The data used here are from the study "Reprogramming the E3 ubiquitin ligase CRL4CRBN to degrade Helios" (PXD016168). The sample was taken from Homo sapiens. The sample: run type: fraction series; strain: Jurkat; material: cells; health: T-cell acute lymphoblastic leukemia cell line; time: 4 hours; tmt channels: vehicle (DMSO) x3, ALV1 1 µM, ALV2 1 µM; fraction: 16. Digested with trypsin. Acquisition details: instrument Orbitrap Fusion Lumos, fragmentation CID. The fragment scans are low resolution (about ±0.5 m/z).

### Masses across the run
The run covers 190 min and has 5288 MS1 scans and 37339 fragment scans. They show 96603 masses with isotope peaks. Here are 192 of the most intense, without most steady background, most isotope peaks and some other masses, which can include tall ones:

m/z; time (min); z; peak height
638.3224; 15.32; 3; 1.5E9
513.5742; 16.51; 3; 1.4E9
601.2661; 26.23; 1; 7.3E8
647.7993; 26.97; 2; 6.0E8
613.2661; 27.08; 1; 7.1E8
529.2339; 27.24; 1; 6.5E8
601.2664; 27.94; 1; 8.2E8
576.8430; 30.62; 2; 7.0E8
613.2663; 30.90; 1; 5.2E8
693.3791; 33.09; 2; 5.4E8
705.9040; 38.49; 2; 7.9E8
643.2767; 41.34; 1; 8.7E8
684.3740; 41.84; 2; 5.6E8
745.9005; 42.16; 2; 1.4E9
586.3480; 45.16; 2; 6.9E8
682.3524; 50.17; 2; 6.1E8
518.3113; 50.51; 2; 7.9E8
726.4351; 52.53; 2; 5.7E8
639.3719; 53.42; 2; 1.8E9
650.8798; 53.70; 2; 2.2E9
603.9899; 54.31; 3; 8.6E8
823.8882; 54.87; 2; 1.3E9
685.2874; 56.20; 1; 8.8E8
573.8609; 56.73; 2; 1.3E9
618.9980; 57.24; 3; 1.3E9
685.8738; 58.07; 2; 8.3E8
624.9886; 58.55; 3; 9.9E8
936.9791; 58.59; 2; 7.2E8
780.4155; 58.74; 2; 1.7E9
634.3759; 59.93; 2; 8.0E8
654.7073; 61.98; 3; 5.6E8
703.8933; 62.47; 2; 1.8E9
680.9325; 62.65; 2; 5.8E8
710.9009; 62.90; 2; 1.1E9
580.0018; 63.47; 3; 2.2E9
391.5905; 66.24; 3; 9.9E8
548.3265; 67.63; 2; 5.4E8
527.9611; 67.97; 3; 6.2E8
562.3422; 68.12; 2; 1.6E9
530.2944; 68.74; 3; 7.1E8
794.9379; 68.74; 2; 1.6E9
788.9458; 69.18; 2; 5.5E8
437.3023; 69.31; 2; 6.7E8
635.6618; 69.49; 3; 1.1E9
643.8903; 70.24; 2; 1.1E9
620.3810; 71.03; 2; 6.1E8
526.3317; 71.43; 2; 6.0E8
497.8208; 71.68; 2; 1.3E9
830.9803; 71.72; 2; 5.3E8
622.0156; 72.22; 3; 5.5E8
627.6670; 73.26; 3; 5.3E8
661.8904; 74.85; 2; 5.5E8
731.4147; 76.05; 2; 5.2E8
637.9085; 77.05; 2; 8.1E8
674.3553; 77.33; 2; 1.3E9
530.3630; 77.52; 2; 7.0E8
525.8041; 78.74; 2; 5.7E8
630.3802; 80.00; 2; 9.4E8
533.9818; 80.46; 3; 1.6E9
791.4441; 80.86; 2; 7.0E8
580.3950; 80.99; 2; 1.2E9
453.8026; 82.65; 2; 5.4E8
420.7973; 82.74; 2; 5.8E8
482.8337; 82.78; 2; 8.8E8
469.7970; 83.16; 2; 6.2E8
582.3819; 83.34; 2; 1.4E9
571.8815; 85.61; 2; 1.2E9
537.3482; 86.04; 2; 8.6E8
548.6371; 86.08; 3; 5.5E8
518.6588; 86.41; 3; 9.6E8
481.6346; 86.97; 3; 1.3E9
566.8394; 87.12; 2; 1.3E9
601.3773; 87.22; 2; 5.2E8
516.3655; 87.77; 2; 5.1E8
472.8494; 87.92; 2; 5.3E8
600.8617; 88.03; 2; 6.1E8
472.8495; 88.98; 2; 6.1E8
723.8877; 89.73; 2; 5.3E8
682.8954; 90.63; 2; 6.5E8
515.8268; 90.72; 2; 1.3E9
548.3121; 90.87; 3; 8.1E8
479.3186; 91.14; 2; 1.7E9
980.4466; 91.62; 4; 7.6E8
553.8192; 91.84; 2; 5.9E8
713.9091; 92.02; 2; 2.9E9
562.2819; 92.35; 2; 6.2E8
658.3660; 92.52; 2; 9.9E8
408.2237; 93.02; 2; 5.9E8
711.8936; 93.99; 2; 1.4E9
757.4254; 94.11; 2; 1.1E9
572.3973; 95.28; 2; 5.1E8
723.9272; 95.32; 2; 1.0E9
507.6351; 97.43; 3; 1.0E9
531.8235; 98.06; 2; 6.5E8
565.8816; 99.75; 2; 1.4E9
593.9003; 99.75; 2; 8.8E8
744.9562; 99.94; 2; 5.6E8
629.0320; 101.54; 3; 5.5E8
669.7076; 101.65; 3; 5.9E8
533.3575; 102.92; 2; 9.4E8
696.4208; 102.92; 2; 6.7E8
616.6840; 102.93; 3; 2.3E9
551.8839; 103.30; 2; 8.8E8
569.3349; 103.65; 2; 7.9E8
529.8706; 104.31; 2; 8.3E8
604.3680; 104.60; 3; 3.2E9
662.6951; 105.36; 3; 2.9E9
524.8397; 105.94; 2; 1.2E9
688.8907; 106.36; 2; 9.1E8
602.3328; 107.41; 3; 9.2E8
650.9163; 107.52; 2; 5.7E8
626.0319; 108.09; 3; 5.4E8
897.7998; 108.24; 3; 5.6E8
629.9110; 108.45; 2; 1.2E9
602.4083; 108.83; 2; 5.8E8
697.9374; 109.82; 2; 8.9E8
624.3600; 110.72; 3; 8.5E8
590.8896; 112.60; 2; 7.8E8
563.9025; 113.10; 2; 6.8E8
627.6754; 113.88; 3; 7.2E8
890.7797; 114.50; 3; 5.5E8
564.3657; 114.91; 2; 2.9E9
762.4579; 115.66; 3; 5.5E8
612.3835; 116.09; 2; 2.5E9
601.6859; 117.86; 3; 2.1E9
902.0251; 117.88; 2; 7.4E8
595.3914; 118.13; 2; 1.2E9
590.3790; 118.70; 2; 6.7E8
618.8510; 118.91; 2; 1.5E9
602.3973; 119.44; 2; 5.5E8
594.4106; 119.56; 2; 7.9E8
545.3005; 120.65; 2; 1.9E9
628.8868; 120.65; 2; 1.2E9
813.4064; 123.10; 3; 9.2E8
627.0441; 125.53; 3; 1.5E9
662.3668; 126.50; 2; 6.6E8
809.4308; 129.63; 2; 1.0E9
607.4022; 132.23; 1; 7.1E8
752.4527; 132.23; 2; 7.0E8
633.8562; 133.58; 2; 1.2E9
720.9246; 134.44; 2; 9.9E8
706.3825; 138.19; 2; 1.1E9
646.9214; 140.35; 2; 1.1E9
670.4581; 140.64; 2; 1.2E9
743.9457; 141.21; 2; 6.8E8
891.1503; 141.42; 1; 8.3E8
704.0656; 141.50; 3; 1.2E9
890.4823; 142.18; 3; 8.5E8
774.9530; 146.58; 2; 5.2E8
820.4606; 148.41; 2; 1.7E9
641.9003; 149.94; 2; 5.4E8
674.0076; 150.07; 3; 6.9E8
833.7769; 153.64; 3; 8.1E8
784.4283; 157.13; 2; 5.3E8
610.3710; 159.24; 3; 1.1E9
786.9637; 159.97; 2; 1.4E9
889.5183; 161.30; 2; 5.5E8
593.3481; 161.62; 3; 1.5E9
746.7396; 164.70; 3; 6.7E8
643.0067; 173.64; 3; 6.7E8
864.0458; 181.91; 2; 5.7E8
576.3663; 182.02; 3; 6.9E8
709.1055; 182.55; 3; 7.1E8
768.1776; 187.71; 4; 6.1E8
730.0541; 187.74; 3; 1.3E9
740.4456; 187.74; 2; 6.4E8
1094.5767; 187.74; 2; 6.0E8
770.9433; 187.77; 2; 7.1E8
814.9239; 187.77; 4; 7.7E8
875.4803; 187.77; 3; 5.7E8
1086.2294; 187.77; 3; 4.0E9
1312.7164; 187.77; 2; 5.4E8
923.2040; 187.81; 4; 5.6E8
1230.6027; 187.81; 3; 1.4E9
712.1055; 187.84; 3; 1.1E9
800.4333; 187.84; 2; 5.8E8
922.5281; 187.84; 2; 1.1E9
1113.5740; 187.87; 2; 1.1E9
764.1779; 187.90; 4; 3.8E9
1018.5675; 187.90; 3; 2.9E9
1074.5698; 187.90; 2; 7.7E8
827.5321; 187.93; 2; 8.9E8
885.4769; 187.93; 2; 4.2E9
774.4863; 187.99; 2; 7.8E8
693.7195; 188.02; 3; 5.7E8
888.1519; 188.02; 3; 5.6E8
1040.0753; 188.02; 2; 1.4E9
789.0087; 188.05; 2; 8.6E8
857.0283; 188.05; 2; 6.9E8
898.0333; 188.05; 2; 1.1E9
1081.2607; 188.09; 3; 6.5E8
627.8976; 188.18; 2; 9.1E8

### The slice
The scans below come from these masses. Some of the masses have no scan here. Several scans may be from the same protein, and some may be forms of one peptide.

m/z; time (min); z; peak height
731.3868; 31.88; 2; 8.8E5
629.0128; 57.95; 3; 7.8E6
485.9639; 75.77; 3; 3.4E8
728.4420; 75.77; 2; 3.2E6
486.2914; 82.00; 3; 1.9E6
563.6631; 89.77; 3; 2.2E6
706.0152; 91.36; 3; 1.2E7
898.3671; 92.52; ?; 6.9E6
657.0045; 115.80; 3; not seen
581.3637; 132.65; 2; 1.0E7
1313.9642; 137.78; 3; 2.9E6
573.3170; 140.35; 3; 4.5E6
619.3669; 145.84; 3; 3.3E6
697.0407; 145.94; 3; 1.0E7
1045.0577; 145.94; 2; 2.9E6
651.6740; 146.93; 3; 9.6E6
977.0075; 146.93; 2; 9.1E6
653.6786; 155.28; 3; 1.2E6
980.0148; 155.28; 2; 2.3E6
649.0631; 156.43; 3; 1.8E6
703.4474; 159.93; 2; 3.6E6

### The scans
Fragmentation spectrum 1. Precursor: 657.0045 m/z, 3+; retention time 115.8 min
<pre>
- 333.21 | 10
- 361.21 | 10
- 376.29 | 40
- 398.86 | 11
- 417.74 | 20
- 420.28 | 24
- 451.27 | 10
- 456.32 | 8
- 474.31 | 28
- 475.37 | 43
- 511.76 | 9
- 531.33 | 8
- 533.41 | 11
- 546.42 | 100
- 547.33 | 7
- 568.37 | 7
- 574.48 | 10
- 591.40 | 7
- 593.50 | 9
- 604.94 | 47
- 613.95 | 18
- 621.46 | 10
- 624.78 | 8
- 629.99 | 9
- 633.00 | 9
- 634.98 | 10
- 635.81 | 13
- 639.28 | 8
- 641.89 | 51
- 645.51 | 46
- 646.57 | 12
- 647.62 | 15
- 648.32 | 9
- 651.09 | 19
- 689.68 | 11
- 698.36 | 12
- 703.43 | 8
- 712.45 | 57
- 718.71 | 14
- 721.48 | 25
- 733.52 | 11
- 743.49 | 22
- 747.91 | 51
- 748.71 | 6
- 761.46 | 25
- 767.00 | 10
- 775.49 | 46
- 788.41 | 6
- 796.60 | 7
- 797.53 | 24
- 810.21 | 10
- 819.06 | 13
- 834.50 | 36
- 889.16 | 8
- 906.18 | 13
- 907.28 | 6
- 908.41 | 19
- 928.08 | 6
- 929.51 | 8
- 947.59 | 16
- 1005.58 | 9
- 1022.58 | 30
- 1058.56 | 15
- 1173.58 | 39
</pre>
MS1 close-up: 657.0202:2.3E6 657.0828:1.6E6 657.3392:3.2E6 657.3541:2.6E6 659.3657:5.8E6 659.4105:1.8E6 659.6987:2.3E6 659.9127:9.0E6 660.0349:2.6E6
Interpretation: (tmt)-TNEM(ox)LLNFNNLSSAR (prob. 0.99)
Source protein: KxDL motif-containing protein 1 (KXD1, Q9BQD3)
Ion assignments:
a3 546.42
b8++ 604.94
b11++ 775.49
b5 834.50
y9 1022.58
b4 721.48
y7 761.46
y4 420.28
y7-H2O 743.49
parent-H2O+++ 651.09
y8 908.41
b6 947.59
b12++ 819.06
y12++ 698.36
y5 533.41
b3 574.48
b12-H2O++ 810.21
y3 333.21
y9-NH3 1005.58
y9++ 511.76
b7++ 531.33
y11++ 624.78
b4-H2O 703.43
b6-H2O 929.51
b14-H2O++ 889.16
y10++ 568.37

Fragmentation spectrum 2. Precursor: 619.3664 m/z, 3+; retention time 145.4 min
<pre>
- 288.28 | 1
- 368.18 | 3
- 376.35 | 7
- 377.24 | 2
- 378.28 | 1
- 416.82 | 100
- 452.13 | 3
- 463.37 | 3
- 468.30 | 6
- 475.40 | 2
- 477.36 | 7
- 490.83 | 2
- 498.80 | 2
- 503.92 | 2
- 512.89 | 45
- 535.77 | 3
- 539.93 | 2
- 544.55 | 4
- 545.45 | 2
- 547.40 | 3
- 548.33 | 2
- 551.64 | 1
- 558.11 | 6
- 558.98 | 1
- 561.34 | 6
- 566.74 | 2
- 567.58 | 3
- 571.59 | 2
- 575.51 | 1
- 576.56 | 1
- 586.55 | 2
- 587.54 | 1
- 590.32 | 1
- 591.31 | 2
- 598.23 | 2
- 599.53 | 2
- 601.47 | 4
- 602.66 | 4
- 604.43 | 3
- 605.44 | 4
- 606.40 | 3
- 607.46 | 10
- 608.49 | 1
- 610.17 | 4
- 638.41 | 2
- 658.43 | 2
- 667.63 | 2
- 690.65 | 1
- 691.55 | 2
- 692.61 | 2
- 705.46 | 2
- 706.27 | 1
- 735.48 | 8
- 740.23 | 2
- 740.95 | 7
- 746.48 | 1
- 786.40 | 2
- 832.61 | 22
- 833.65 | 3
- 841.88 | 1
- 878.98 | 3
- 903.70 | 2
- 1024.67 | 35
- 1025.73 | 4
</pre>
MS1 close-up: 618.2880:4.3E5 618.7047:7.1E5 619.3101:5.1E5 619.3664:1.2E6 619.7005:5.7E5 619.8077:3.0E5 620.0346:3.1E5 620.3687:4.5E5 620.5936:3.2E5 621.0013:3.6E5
Interpretation: (tmt)-WHLSSLAPPYVK(tmt) (prob. 0.99)
Source protein: Centrosomal protein of 192 kDa (CEP192, Q8TEP8)
Ion assignments:
y5++ 416.82
b7++ 512.89
b7 1024.67
y5 832.61
y1 376.35
b6++ 477.36
b11++ 740.95
b8++ 561.34
b9++ 610.17
b7 isotope 1025.73
y5 isotope 833.65
b10++ 691.55
y2 475.40

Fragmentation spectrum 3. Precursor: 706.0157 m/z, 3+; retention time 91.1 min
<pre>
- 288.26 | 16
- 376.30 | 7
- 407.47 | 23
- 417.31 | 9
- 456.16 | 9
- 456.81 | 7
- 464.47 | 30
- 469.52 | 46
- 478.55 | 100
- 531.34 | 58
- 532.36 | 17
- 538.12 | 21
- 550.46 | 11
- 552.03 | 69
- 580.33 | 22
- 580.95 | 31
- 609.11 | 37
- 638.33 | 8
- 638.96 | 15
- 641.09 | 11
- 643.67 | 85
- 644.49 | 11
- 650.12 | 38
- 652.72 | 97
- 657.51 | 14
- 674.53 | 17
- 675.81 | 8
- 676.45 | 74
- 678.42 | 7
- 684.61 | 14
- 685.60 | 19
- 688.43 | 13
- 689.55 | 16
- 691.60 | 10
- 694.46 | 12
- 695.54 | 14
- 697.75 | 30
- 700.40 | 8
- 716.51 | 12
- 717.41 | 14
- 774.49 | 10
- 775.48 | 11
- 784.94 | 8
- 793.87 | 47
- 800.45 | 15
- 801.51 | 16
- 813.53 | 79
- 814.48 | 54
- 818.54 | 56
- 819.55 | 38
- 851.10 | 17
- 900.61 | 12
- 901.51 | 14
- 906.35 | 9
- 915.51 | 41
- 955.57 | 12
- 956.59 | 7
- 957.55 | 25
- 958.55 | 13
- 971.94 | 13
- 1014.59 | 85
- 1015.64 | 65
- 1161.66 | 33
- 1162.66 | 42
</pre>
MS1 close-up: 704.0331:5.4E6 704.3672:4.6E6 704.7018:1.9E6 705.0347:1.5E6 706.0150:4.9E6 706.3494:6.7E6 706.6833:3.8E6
Interpretation: (tmt)-SVDWTHFGGSPPSDEIR (prob. 0.99)
Source protein: Hamartin (TSC1, Q92574)
Ion assignments:
b6++ 478.55
b10++ 652.72
y10 1014.59
y7 813.53
b7++ 552.03
y10 isotope 1015.64
b3 531.34
b5 818.54
y7 isotope 814.48
y14++ 793.87
y12++ 650.12
b5 isotope 819.55
b9++ 609.11
y11 1161.66
y9 957.55
y7++ 407.47
b8++ 580.33
y15++ 851.10
y4 532.36
y2 288.26
b5-H2O 800.45
b4 717.41
y9 isotope 958.55
b16++ 971.94
b6 955.57
y8 or y16++ 900.61
y6 716.51
y12-H2O++ 641.09
y3 417.31
b6 isotope 956.59

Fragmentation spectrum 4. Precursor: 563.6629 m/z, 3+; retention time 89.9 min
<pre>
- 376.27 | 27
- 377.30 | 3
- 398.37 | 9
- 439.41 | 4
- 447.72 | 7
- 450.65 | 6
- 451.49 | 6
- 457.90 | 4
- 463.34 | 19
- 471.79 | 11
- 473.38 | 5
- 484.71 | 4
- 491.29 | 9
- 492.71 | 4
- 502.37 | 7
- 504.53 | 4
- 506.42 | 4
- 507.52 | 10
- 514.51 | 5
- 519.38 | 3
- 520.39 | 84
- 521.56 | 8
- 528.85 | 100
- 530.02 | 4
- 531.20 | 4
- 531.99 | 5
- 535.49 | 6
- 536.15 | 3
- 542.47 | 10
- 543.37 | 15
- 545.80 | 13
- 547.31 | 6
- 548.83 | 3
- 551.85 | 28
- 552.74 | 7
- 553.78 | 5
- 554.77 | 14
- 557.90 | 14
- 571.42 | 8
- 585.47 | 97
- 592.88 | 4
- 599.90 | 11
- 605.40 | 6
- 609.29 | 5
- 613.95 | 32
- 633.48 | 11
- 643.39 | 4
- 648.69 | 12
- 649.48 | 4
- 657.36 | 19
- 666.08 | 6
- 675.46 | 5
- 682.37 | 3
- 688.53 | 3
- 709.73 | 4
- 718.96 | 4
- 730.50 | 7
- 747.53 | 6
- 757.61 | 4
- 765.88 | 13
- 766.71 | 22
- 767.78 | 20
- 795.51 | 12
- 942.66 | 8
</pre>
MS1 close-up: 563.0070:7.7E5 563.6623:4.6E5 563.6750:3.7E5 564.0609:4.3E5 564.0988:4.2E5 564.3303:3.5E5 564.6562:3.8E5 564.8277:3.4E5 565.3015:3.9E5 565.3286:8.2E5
Interpretation: (tmt)-HSEVLFNLGSK(tmt) (prob. 0.99)
Source protein: GPI ethanolamine phosphate transferase 2, catalytic subunit (PIGG, Q5H8A4)
Ion assignments:
b7++ 528.85
b8++ 585.47
y3 520.39
b9++ 613.95
y1 376.27
b10++ 657.36
y2 463.34
parent-H2O+++ 557.90
b5 795.51
b6++ 471.79
y4 633.48
b5++ 398.37
b6 942.66
y3 isotope 521.56
y3-H2O 502.37
y5 747.53
y7++ 504.53
y1 isotope 377.30
b4 682.37

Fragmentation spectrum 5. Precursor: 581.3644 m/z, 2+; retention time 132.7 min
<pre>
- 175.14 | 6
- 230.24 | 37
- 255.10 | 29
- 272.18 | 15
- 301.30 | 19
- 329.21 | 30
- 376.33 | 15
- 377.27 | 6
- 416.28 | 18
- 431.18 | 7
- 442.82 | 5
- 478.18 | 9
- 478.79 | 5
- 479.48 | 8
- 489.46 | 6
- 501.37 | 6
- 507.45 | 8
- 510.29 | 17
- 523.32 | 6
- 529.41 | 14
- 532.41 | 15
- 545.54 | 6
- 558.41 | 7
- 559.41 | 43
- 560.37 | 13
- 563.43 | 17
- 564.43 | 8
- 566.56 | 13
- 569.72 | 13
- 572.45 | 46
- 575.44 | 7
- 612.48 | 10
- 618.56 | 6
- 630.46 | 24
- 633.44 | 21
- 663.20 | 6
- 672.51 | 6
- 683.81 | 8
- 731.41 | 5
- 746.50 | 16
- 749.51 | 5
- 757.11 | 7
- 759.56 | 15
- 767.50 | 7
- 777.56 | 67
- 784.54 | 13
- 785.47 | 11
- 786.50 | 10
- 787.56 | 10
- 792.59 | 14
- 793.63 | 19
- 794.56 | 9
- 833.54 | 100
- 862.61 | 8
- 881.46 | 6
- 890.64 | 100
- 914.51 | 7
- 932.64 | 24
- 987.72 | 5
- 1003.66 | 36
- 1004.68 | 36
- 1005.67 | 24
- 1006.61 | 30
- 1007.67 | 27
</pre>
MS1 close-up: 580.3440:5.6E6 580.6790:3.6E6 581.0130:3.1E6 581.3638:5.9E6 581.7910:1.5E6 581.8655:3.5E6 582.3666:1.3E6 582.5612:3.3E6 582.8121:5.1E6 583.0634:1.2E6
Interpretation: (tmt)-VSITFLPR (prob. 0.99)
Source protein: Centrosomal protein of 192 kDa (CEP192, Q8TEP8)
Ion assignments:
b6 890.64
y7 833.54
b5 777.56
parent-H2O++ 572.45
b1 329.21
y2-NH3 255.10
b4 630.46
y5 633.44
a1 301.30
b2 416.28
y6 746.50
b5-H2O 759.56
y4 532.41
y2 272.18
b3 529.41
b4-H2O 612.48
a6 862.61
y1 175.14
a3 501.37
a5 749.51
b7 987.72

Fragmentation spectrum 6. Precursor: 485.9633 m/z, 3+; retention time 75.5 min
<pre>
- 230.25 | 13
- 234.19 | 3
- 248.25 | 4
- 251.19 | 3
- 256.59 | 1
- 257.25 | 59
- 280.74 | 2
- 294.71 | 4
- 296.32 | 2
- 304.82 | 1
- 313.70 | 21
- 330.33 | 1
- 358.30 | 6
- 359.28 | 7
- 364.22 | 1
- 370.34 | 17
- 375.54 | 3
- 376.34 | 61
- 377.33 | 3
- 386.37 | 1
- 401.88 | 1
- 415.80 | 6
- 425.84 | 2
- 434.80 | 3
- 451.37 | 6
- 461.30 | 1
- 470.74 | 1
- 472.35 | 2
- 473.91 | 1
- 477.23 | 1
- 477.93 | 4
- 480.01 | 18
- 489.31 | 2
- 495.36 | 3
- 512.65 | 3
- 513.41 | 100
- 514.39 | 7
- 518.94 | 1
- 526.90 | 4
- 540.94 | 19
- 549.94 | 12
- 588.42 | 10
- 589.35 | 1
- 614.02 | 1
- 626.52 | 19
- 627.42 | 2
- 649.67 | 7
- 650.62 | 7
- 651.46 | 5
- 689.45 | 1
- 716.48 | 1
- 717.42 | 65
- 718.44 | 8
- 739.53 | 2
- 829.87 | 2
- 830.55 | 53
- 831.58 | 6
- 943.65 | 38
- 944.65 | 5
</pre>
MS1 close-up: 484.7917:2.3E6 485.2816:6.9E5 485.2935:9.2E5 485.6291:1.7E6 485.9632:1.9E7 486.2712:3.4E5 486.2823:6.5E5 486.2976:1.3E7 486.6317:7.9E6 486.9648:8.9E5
Interpretation: (tmt)-QMVEILHK(tmt) (prob. 0.99)
Source protein: Glutaredoxin-3 (GLRX3, O76003)
Ion assignments:
y2 513.41
b4 717.42
y1 376.34
y2++ 257.25
b5 830.55
b6 943.65
y3++ 313.70
y3 626.52
b7++ or y7-H2O++ 540.94
parent-H2O+++ 480.01
y4++ 370.34
y7++ 549.94
b3 588.42
b4 isotope 718.44
y2 isotope 514.39
b5 isotope 831.58
b5++ 415.80
b6 isotope 944.65
y2-H2O 495.36
y1 isotope 377.33
y5++ 434.80
y4 739.53
b2 489.31
y3 isotope 627.42
b3 isotope 589.35

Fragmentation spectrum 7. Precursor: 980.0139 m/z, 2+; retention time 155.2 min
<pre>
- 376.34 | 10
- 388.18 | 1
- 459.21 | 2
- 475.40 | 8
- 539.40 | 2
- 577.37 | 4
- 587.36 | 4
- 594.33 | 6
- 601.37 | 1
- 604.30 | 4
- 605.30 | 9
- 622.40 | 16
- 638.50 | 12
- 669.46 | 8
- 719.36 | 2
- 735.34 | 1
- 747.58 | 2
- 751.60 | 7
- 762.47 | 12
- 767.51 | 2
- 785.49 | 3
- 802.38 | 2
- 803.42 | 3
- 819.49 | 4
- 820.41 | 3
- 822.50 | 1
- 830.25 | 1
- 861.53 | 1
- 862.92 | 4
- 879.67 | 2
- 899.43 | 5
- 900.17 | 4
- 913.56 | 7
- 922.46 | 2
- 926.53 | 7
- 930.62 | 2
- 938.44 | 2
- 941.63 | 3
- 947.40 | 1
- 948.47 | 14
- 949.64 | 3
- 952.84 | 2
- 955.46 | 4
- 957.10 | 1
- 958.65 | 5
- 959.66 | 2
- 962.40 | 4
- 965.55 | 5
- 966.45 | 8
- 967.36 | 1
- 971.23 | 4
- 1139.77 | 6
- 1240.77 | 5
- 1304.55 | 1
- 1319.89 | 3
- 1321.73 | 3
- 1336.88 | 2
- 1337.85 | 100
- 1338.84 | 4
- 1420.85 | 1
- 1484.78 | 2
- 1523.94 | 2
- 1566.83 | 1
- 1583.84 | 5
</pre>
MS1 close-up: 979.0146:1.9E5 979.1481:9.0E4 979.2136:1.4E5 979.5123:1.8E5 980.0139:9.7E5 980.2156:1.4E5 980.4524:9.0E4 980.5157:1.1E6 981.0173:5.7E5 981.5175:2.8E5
Interpretation: AYSNWPTYPQLYVK(tmt) (prob. 0.99)
Source protein: Glutaredoxin-3 (GLRX3, O76003)
Ion assignments:
y9 1337.85
b5 622.40
y3 638.50
y10++ 762.47
y1 376.34
b5-NH3 605.30
b8-NH3 966.45
y2 475.40
y9++ 669.46
y4 751.60
y7 1139.77
a5 594.33
y8 1240.77
b8-H2O 965.55
b13 1583.84
y6-H2O 958.65
y9 isotope 1338.84
b5-H2O 604.30
a8 955.46
parent-H2O++ 971.23
y11++ 819.49
b7-NH3 803.42
b7 820.41
y9-H2O 1319.89
b11 1321.73
b12 1484.78
y5 879.67
y10 1523.94
b7-H2O 802.38
b6 719.36
b13-NH3 1566.83
b8-NH3 isotope 967.36

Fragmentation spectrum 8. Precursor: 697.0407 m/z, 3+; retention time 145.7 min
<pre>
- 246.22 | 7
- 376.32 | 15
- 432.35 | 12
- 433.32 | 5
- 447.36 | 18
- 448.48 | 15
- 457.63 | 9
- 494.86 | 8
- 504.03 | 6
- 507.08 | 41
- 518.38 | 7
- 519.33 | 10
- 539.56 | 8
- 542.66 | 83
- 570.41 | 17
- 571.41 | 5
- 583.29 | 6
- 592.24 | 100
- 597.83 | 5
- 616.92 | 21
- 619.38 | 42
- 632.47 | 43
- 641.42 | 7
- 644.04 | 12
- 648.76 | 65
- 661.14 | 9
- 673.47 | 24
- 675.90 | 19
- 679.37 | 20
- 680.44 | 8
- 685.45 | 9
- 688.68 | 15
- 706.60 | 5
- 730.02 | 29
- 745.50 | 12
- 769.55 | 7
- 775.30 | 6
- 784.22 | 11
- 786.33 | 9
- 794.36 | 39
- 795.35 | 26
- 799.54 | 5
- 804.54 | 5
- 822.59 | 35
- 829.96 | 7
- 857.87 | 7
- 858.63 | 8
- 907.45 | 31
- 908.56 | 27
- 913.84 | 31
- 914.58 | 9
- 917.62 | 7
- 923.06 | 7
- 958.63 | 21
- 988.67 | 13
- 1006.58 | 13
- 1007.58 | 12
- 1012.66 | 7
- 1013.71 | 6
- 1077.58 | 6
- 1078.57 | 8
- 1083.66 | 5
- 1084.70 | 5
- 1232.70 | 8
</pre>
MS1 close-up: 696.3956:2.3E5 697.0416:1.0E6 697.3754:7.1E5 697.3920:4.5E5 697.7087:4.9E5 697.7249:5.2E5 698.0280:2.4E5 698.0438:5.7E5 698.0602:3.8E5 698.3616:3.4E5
Interpretation: (tmt)-QLVAQSGVAVIDC(cam)SWAR (prob. 0.99)
Source protein: 18S rRNA aminocarboxypropyltransferase (TSR3, Q9UJK0)
Ion assignments:
b10++ 592.24
b9++ 542.66
b11++ 648.76
b8++ 507.08
y6 794.36
b15-H2O++ 913.84
y7 907.45
y5 679.37
b3 570.41
y8 1006.58
y3 432.35
y4 519.33
b13++ 786.33
y12++ 661.14
y8-H2O++ 494.86
y5 isotope 680.44
y9++ 539.56
b5 769.55
y2 246.22
b8 1012.66
b4 641.42
y9 1077.58
y8++ 504.03
b9 1083.66
b3 isotope 571.41
y3 isotope 433.32

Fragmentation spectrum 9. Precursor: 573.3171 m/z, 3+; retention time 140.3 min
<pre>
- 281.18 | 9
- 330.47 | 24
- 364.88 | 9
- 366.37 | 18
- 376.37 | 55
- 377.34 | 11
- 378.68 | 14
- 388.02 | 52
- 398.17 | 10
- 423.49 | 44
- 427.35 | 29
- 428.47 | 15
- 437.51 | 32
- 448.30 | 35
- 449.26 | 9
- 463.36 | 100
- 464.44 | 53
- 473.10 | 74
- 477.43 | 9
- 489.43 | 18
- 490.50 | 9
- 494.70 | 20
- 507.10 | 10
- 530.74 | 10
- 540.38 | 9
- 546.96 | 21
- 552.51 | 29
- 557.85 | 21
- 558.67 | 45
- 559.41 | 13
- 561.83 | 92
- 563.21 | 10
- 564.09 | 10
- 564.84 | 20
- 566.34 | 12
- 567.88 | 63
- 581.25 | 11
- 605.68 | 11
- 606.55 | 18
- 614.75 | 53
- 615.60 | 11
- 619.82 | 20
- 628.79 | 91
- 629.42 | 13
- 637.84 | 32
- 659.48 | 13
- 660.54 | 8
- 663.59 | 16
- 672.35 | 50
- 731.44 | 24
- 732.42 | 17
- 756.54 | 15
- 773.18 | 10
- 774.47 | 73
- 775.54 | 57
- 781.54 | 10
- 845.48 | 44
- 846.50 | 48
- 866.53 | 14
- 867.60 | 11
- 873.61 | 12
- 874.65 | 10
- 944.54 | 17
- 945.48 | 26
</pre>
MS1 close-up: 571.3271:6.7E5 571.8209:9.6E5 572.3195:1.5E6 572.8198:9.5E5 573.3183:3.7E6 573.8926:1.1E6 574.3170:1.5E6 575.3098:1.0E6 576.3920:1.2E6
Interpretation: no reliable match

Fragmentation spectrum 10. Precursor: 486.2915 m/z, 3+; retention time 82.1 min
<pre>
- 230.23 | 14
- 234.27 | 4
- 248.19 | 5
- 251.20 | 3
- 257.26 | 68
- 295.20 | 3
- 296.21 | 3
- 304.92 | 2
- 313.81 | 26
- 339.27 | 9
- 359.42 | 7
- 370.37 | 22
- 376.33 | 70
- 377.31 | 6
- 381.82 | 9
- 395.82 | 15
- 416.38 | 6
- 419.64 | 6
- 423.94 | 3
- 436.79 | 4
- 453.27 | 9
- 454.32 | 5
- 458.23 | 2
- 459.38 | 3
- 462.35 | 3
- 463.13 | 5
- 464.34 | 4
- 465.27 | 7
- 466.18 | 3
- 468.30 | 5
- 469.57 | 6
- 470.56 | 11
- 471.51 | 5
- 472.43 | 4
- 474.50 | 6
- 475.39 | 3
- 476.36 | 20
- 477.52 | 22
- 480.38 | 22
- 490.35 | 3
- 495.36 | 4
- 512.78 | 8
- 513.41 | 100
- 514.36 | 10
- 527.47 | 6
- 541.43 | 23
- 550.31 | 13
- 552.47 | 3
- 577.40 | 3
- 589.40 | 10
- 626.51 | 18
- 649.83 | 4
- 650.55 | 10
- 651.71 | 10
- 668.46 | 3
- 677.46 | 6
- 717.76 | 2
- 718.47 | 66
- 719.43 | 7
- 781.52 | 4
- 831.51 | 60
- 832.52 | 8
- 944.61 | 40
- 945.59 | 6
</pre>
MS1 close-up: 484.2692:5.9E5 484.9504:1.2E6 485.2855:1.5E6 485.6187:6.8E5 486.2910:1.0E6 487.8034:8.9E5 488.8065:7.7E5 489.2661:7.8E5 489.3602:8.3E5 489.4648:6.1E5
Relative to scan 6, this peptide measures about 0.98 Da heavier. Recurring here: that scan's y1, y2, y2++, y3, y3++, y4++ and y7++.
Interpretation: (tmt)-Q(deam)MVEILHK(tmt) (prob. 0.90)
Source protein: Glutaredoxin-3 (GLRX3, O76003)
Ion assignments:
y2 513.41
y1 376.33
y2++ 257.26
b4 718.47
b5 831.51
b6 944.61
y3++ 313.81
y4++ 370.37
parent-H2O+++ 480.38
y3 626.51
y7++ 550.31
y2 isotope 514.36
b3 589.40
b5 isotope 832.52
b4 isotope 719.43
y1 isotope 377.31
b5++ 416.38
b6 isotope 945.59
y2-H2O 495.36
b2 490.35
a2 462.35

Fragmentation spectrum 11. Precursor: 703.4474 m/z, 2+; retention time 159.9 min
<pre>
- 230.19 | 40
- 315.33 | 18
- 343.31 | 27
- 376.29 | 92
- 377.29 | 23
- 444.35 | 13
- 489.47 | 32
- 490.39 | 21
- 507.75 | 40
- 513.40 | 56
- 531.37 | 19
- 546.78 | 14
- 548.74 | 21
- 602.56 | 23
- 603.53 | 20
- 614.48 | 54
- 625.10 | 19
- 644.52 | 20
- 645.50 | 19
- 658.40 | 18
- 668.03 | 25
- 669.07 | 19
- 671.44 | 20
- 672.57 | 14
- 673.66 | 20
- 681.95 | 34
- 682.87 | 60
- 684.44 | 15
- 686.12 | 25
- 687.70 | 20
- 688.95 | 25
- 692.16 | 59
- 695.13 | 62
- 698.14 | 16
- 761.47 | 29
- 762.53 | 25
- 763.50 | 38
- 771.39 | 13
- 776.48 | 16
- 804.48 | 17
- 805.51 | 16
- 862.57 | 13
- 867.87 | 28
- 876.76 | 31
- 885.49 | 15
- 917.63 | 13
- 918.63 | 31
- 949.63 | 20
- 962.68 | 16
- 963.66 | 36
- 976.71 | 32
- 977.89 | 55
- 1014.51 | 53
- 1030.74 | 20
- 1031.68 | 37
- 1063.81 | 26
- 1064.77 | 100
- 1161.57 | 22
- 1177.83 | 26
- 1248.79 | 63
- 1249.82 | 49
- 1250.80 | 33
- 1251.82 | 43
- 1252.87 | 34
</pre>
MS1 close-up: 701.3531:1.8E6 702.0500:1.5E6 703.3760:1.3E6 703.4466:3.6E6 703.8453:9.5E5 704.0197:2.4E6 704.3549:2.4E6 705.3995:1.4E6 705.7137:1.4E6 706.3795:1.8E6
Interpretation: (tmt)-ITSLC(cam)LLK(tmt) (prob. 0.99)
Source protein: Centrosomal protein of 192 kDa (CEP192, Q8TEP8)
Ion assignments:
y1 376.29
b3-H2O 513.40
y2 489.47
b1 343.31
y7 1063.81
y1 isotope 377.29
y3 602.56
b7 1030.74
b4 644.52
b3 531.37
a1 315.33
b5 804.48
y6 962.68
b6 917.63
b2 444.35

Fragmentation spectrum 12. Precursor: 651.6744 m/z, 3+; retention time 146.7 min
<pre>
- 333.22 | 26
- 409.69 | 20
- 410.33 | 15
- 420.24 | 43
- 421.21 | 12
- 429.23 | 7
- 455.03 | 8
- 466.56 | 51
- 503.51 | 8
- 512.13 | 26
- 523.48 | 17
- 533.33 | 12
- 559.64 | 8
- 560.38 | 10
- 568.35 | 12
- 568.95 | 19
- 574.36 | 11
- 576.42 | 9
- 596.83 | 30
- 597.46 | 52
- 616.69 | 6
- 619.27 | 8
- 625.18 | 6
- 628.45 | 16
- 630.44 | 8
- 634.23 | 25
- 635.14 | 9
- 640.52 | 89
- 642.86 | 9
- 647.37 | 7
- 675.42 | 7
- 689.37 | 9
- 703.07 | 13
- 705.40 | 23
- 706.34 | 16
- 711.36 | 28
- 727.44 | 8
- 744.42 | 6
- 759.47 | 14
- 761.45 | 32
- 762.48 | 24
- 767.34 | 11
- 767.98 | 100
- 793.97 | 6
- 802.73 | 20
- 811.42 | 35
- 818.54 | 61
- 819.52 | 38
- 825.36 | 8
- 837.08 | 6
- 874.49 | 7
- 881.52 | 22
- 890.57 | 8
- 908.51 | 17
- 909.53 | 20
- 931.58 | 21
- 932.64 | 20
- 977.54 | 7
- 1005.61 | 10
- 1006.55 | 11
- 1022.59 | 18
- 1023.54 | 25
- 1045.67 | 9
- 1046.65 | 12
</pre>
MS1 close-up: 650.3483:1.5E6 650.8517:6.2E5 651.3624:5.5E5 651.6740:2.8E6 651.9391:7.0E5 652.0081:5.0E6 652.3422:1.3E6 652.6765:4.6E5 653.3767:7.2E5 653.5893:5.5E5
Against scan 1, this peptide measures about 15.99 Da lighter. Recurring here: that scan's y4, y5, y7, y8, y9, y9++, y10++ and y11++. Moved by the same mass, divided by the ion's charge: scan 1's b4 to 705.40, b5 to 818.54, b6 to 931.58, b7++ to 523.48, b8++ to 596.83.
Interpretation: (tmt)-TNEMLLNFNNLSSAR (prob. 0.99)
Source protein: KxDL motif-containing protein 1 (KXD1, Q9BQD3)
Ion assignments:
b5 818.54
b6++ 466.56
y4 420.24
b5 isotope 819.52
y7 761.45
b8++ 596.83
y9++ 512.13
y3 333.22
b4 705.40
b6 931.58
y9 1022.59
y8 908.51
b7++ 523.48
y4 isotope 421.21
y10++ 568.35
y5 533.33
b3 574.36
b7 1045.67
y8++ 455.03
y6-NH3 630.44
y6 647.37
y7-NH3 744.42
y11++ 625.18

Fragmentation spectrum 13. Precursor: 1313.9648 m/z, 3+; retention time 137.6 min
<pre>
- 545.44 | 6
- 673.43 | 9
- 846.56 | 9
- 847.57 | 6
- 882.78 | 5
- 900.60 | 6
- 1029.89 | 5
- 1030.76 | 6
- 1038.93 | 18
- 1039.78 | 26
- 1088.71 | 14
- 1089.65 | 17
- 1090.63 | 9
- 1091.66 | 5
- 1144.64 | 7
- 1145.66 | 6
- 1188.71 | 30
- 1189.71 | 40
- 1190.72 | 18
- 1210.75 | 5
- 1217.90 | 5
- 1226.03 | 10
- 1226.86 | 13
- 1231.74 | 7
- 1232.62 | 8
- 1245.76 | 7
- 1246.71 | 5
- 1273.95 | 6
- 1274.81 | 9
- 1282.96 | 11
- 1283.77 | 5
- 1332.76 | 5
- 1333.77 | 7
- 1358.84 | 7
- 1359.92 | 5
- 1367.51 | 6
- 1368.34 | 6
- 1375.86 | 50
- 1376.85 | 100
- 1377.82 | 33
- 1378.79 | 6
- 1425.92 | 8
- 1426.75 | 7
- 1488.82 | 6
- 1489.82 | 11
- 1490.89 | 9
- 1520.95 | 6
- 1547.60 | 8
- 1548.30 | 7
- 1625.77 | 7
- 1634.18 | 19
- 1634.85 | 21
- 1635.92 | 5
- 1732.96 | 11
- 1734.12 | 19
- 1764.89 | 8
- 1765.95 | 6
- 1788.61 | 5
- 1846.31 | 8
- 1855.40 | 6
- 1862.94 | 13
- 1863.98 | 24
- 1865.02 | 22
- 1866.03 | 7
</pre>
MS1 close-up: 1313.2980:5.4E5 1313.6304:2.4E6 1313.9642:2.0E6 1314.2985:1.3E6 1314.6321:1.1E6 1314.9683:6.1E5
Interpretation: unassigned

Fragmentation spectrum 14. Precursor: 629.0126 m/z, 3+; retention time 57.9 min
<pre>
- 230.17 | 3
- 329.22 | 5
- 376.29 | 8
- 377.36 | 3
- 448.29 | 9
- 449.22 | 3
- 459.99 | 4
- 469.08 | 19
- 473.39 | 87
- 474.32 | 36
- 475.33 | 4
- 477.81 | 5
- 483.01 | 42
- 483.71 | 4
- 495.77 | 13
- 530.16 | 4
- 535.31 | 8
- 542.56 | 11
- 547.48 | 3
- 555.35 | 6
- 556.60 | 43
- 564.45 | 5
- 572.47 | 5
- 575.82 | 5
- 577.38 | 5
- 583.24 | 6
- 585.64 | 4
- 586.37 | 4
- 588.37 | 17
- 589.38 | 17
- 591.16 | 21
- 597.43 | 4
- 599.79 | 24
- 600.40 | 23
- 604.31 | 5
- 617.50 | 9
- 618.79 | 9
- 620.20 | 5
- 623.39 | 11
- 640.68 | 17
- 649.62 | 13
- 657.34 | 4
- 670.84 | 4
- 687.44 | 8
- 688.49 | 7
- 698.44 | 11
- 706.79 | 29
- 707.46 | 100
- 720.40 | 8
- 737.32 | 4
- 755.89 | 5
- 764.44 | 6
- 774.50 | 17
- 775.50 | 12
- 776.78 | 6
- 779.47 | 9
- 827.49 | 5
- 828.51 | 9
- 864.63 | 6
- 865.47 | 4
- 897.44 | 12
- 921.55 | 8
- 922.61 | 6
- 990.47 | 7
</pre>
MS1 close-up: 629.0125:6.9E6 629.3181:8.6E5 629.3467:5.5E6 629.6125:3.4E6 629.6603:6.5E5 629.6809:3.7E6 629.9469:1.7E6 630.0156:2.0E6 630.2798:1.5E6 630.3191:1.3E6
Interpretation: (tmt)-VPEQGSHFSVDPK(tmt) (prob. 0.99)
Source protein: Centrosomal protein of 192 kDa (CEP192, Q8TEP8)
Ion assignments:
y2 473.39
b8++ 556.60
b7++ 483.01
y2 isotope 474.32
b11++ 706.79
b9++ 599.79
y3 588.37
y5 774.50
b10++ 649.62
parent-H2O+++ 623.39
y1 376.29
y4 687.44
y6 921.55
b3 555.35
b6 827.49
b1 329.22

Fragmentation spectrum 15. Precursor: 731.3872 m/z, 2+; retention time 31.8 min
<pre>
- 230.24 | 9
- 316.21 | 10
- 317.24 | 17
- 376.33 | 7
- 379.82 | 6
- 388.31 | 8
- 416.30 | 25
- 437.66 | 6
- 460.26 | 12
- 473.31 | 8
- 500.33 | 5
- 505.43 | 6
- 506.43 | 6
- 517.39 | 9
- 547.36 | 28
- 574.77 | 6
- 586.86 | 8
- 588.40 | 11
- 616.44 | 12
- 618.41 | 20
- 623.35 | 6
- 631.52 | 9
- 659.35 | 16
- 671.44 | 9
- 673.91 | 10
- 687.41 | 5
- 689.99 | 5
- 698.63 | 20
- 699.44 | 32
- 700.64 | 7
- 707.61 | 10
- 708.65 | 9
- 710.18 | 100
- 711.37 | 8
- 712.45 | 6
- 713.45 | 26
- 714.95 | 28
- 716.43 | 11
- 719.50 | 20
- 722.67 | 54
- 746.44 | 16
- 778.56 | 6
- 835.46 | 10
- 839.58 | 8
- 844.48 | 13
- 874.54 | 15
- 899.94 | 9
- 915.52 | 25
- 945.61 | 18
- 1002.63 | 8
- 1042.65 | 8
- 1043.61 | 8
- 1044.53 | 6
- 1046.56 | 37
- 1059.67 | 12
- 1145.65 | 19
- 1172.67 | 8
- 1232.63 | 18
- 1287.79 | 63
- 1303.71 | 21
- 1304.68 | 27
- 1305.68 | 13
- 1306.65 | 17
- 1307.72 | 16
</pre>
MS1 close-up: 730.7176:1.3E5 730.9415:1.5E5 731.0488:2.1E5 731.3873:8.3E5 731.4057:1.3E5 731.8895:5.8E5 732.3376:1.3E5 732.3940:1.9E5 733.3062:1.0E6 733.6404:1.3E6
Interpretation: (tmt)-SVMAQQANIDR (prob. 0.99)
Source protein: Nonsense-mediated mRNA decay factor SMG7 (SMG7, Q92540)
Ion assignments:
b10 1287.79
parent-H2O++ 722.67
y9 1046.56
y6-NH3 699.44
b3 547.36
y8 915.52
b2 416.30
b4 618.41
y10 1145.65
b7 945.61
b1 317.24
b5 746.44
b6 874.54
y7 844.48
b8 1059.67
y6 716.43
y5 588.40
y4 517.39
a2 388.31
b9 1172.67
b8-NH3 1042.65
y6-NH3 isotope 700.64
y4-NH3 500.33

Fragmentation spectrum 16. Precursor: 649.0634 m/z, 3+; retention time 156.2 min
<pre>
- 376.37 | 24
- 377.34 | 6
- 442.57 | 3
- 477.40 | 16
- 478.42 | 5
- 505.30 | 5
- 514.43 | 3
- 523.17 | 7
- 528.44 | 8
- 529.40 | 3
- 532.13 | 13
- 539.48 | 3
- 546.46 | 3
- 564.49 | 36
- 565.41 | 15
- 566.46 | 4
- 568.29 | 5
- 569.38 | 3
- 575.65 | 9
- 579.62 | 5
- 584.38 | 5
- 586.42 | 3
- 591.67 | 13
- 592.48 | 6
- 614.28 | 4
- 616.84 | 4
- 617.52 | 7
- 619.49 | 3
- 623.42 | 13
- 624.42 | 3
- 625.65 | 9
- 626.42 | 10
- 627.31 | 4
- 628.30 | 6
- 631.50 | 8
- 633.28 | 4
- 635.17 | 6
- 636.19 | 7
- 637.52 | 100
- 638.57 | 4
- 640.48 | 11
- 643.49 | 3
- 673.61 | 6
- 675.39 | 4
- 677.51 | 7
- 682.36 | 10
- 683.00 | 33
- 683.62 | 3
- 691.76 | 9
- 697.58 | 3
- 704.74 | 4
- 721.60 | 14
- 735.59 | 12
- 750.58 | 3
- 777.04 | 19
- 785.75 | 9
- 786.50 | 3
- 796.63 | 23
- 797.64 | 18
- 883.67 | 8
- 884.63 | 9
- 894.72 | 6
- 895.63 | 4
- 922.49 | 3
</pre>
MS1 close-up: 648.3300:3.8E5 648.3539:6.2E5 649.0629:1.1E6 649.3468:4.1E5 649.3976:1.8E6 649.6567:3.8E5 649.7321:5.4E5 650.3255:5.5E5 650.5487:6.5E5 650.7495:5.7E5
Interpretation: (tmt)-LQILVSPNSSLSTK(tmt) (prob. 0.99)
Source protein: Centrosomal protein of 192 kDa (CEP192, Q8TEP8)
Ion assignments:
y3 564.49
y1 376.37
b5 796.63
y2 477.40
y3 isotope 565.41
y8++ 532.13
b9++ 591.67
b11++ 691.76
b13++ 785.75
y9++ 575.65
b6 883.67
y4 677.51
y1 isotope 377.34
b3 584.38
y2 isotope 478.42
b4 697.58
y3-H2O 546.46

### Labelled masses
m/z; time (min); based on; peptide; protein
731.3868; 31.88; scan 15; (tmt)-SVMAQQANIDR; SMG7
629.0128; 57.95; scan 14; (tmt)-VPEQGSHFSVDPK(tmt); CEP192
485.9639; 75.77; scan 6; (tmt)-QMVEILHK(tmt); GLRX3
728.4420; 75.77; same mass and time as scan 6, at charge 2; (tmt)-QMVEILHK(tmt); GLRX3
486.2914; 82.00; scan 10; (tmt)-Q(deam)MVEILHK(tmt); GLRX3
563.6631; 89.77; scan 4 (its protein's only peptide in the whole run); (tmt)-HSEVLFNLGSK(tmt); PIGG (rests on one peptide)
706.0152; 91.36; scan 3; (tmt)-SVDWTHFGGSPPSDEIR; TSC1
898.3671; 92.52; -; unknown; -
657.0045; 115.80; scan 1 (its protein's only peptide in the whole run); (tmt)-TNEM(ox)LLNFNNLSSAR; KXD1 (rests on one peptide)
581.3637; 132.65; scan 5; (tmt)-VSITFLPR; CEP192
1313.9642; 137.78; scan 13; unknown; -
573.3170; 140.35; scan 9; unknown; -
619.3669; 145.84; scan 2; (tmt)-WHLSSLAPPYVK(tmt); CEP192
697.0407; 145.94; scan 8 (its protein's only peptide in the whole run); (tmt)-QLVAQSGVAVIDC(cam)SWAR; TSR3 (rests on one peptide)
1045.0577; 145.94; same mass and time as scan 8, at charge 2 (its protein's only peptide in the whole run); (tmt)-QLVAQSGVAVIDC(cam)SWAR; TSR3 (rests on one peptide)
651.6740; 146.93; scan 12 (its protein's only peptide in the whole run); (tmt)-TNEMLLNFNNLSSAR; KXD1 (rests on one peptide)
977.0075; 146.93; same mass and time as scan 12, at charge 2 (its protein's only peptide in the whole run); (tmt)-TNEMLLNFNNLSSAR; KXD1 (rests on one peptide)
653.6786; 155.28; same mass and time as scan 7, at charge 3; AYSNWPTYPQLYVK(tmt); GLRX3
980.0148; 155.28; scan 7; AYSNWPTYPQLYVK(tmt); GLRX3
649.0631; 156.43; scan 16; (tmt)-LQILVSPNSSLSTK(tmt); CEP192
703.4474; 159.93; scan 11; (tmt)-ITSLC(cam)LLK(tmt); CEP192

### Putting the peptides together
- Scans 2, 5, 11, 14 and 16: 5 peptides of Centrosomal protein of 192 kDa (CEP192, Q8TEP8). These scans cover residues 915-922, 1686-1698, 2189-2202, 2306-2317 and 2350-2357 of its 2537 residues.
- Scans 6, 7 and 10: 2 peptides of Glutaredoxin-3 (GLRX3, O76003). These scans cover residues 164-171 and 295-308 of its 335 residues.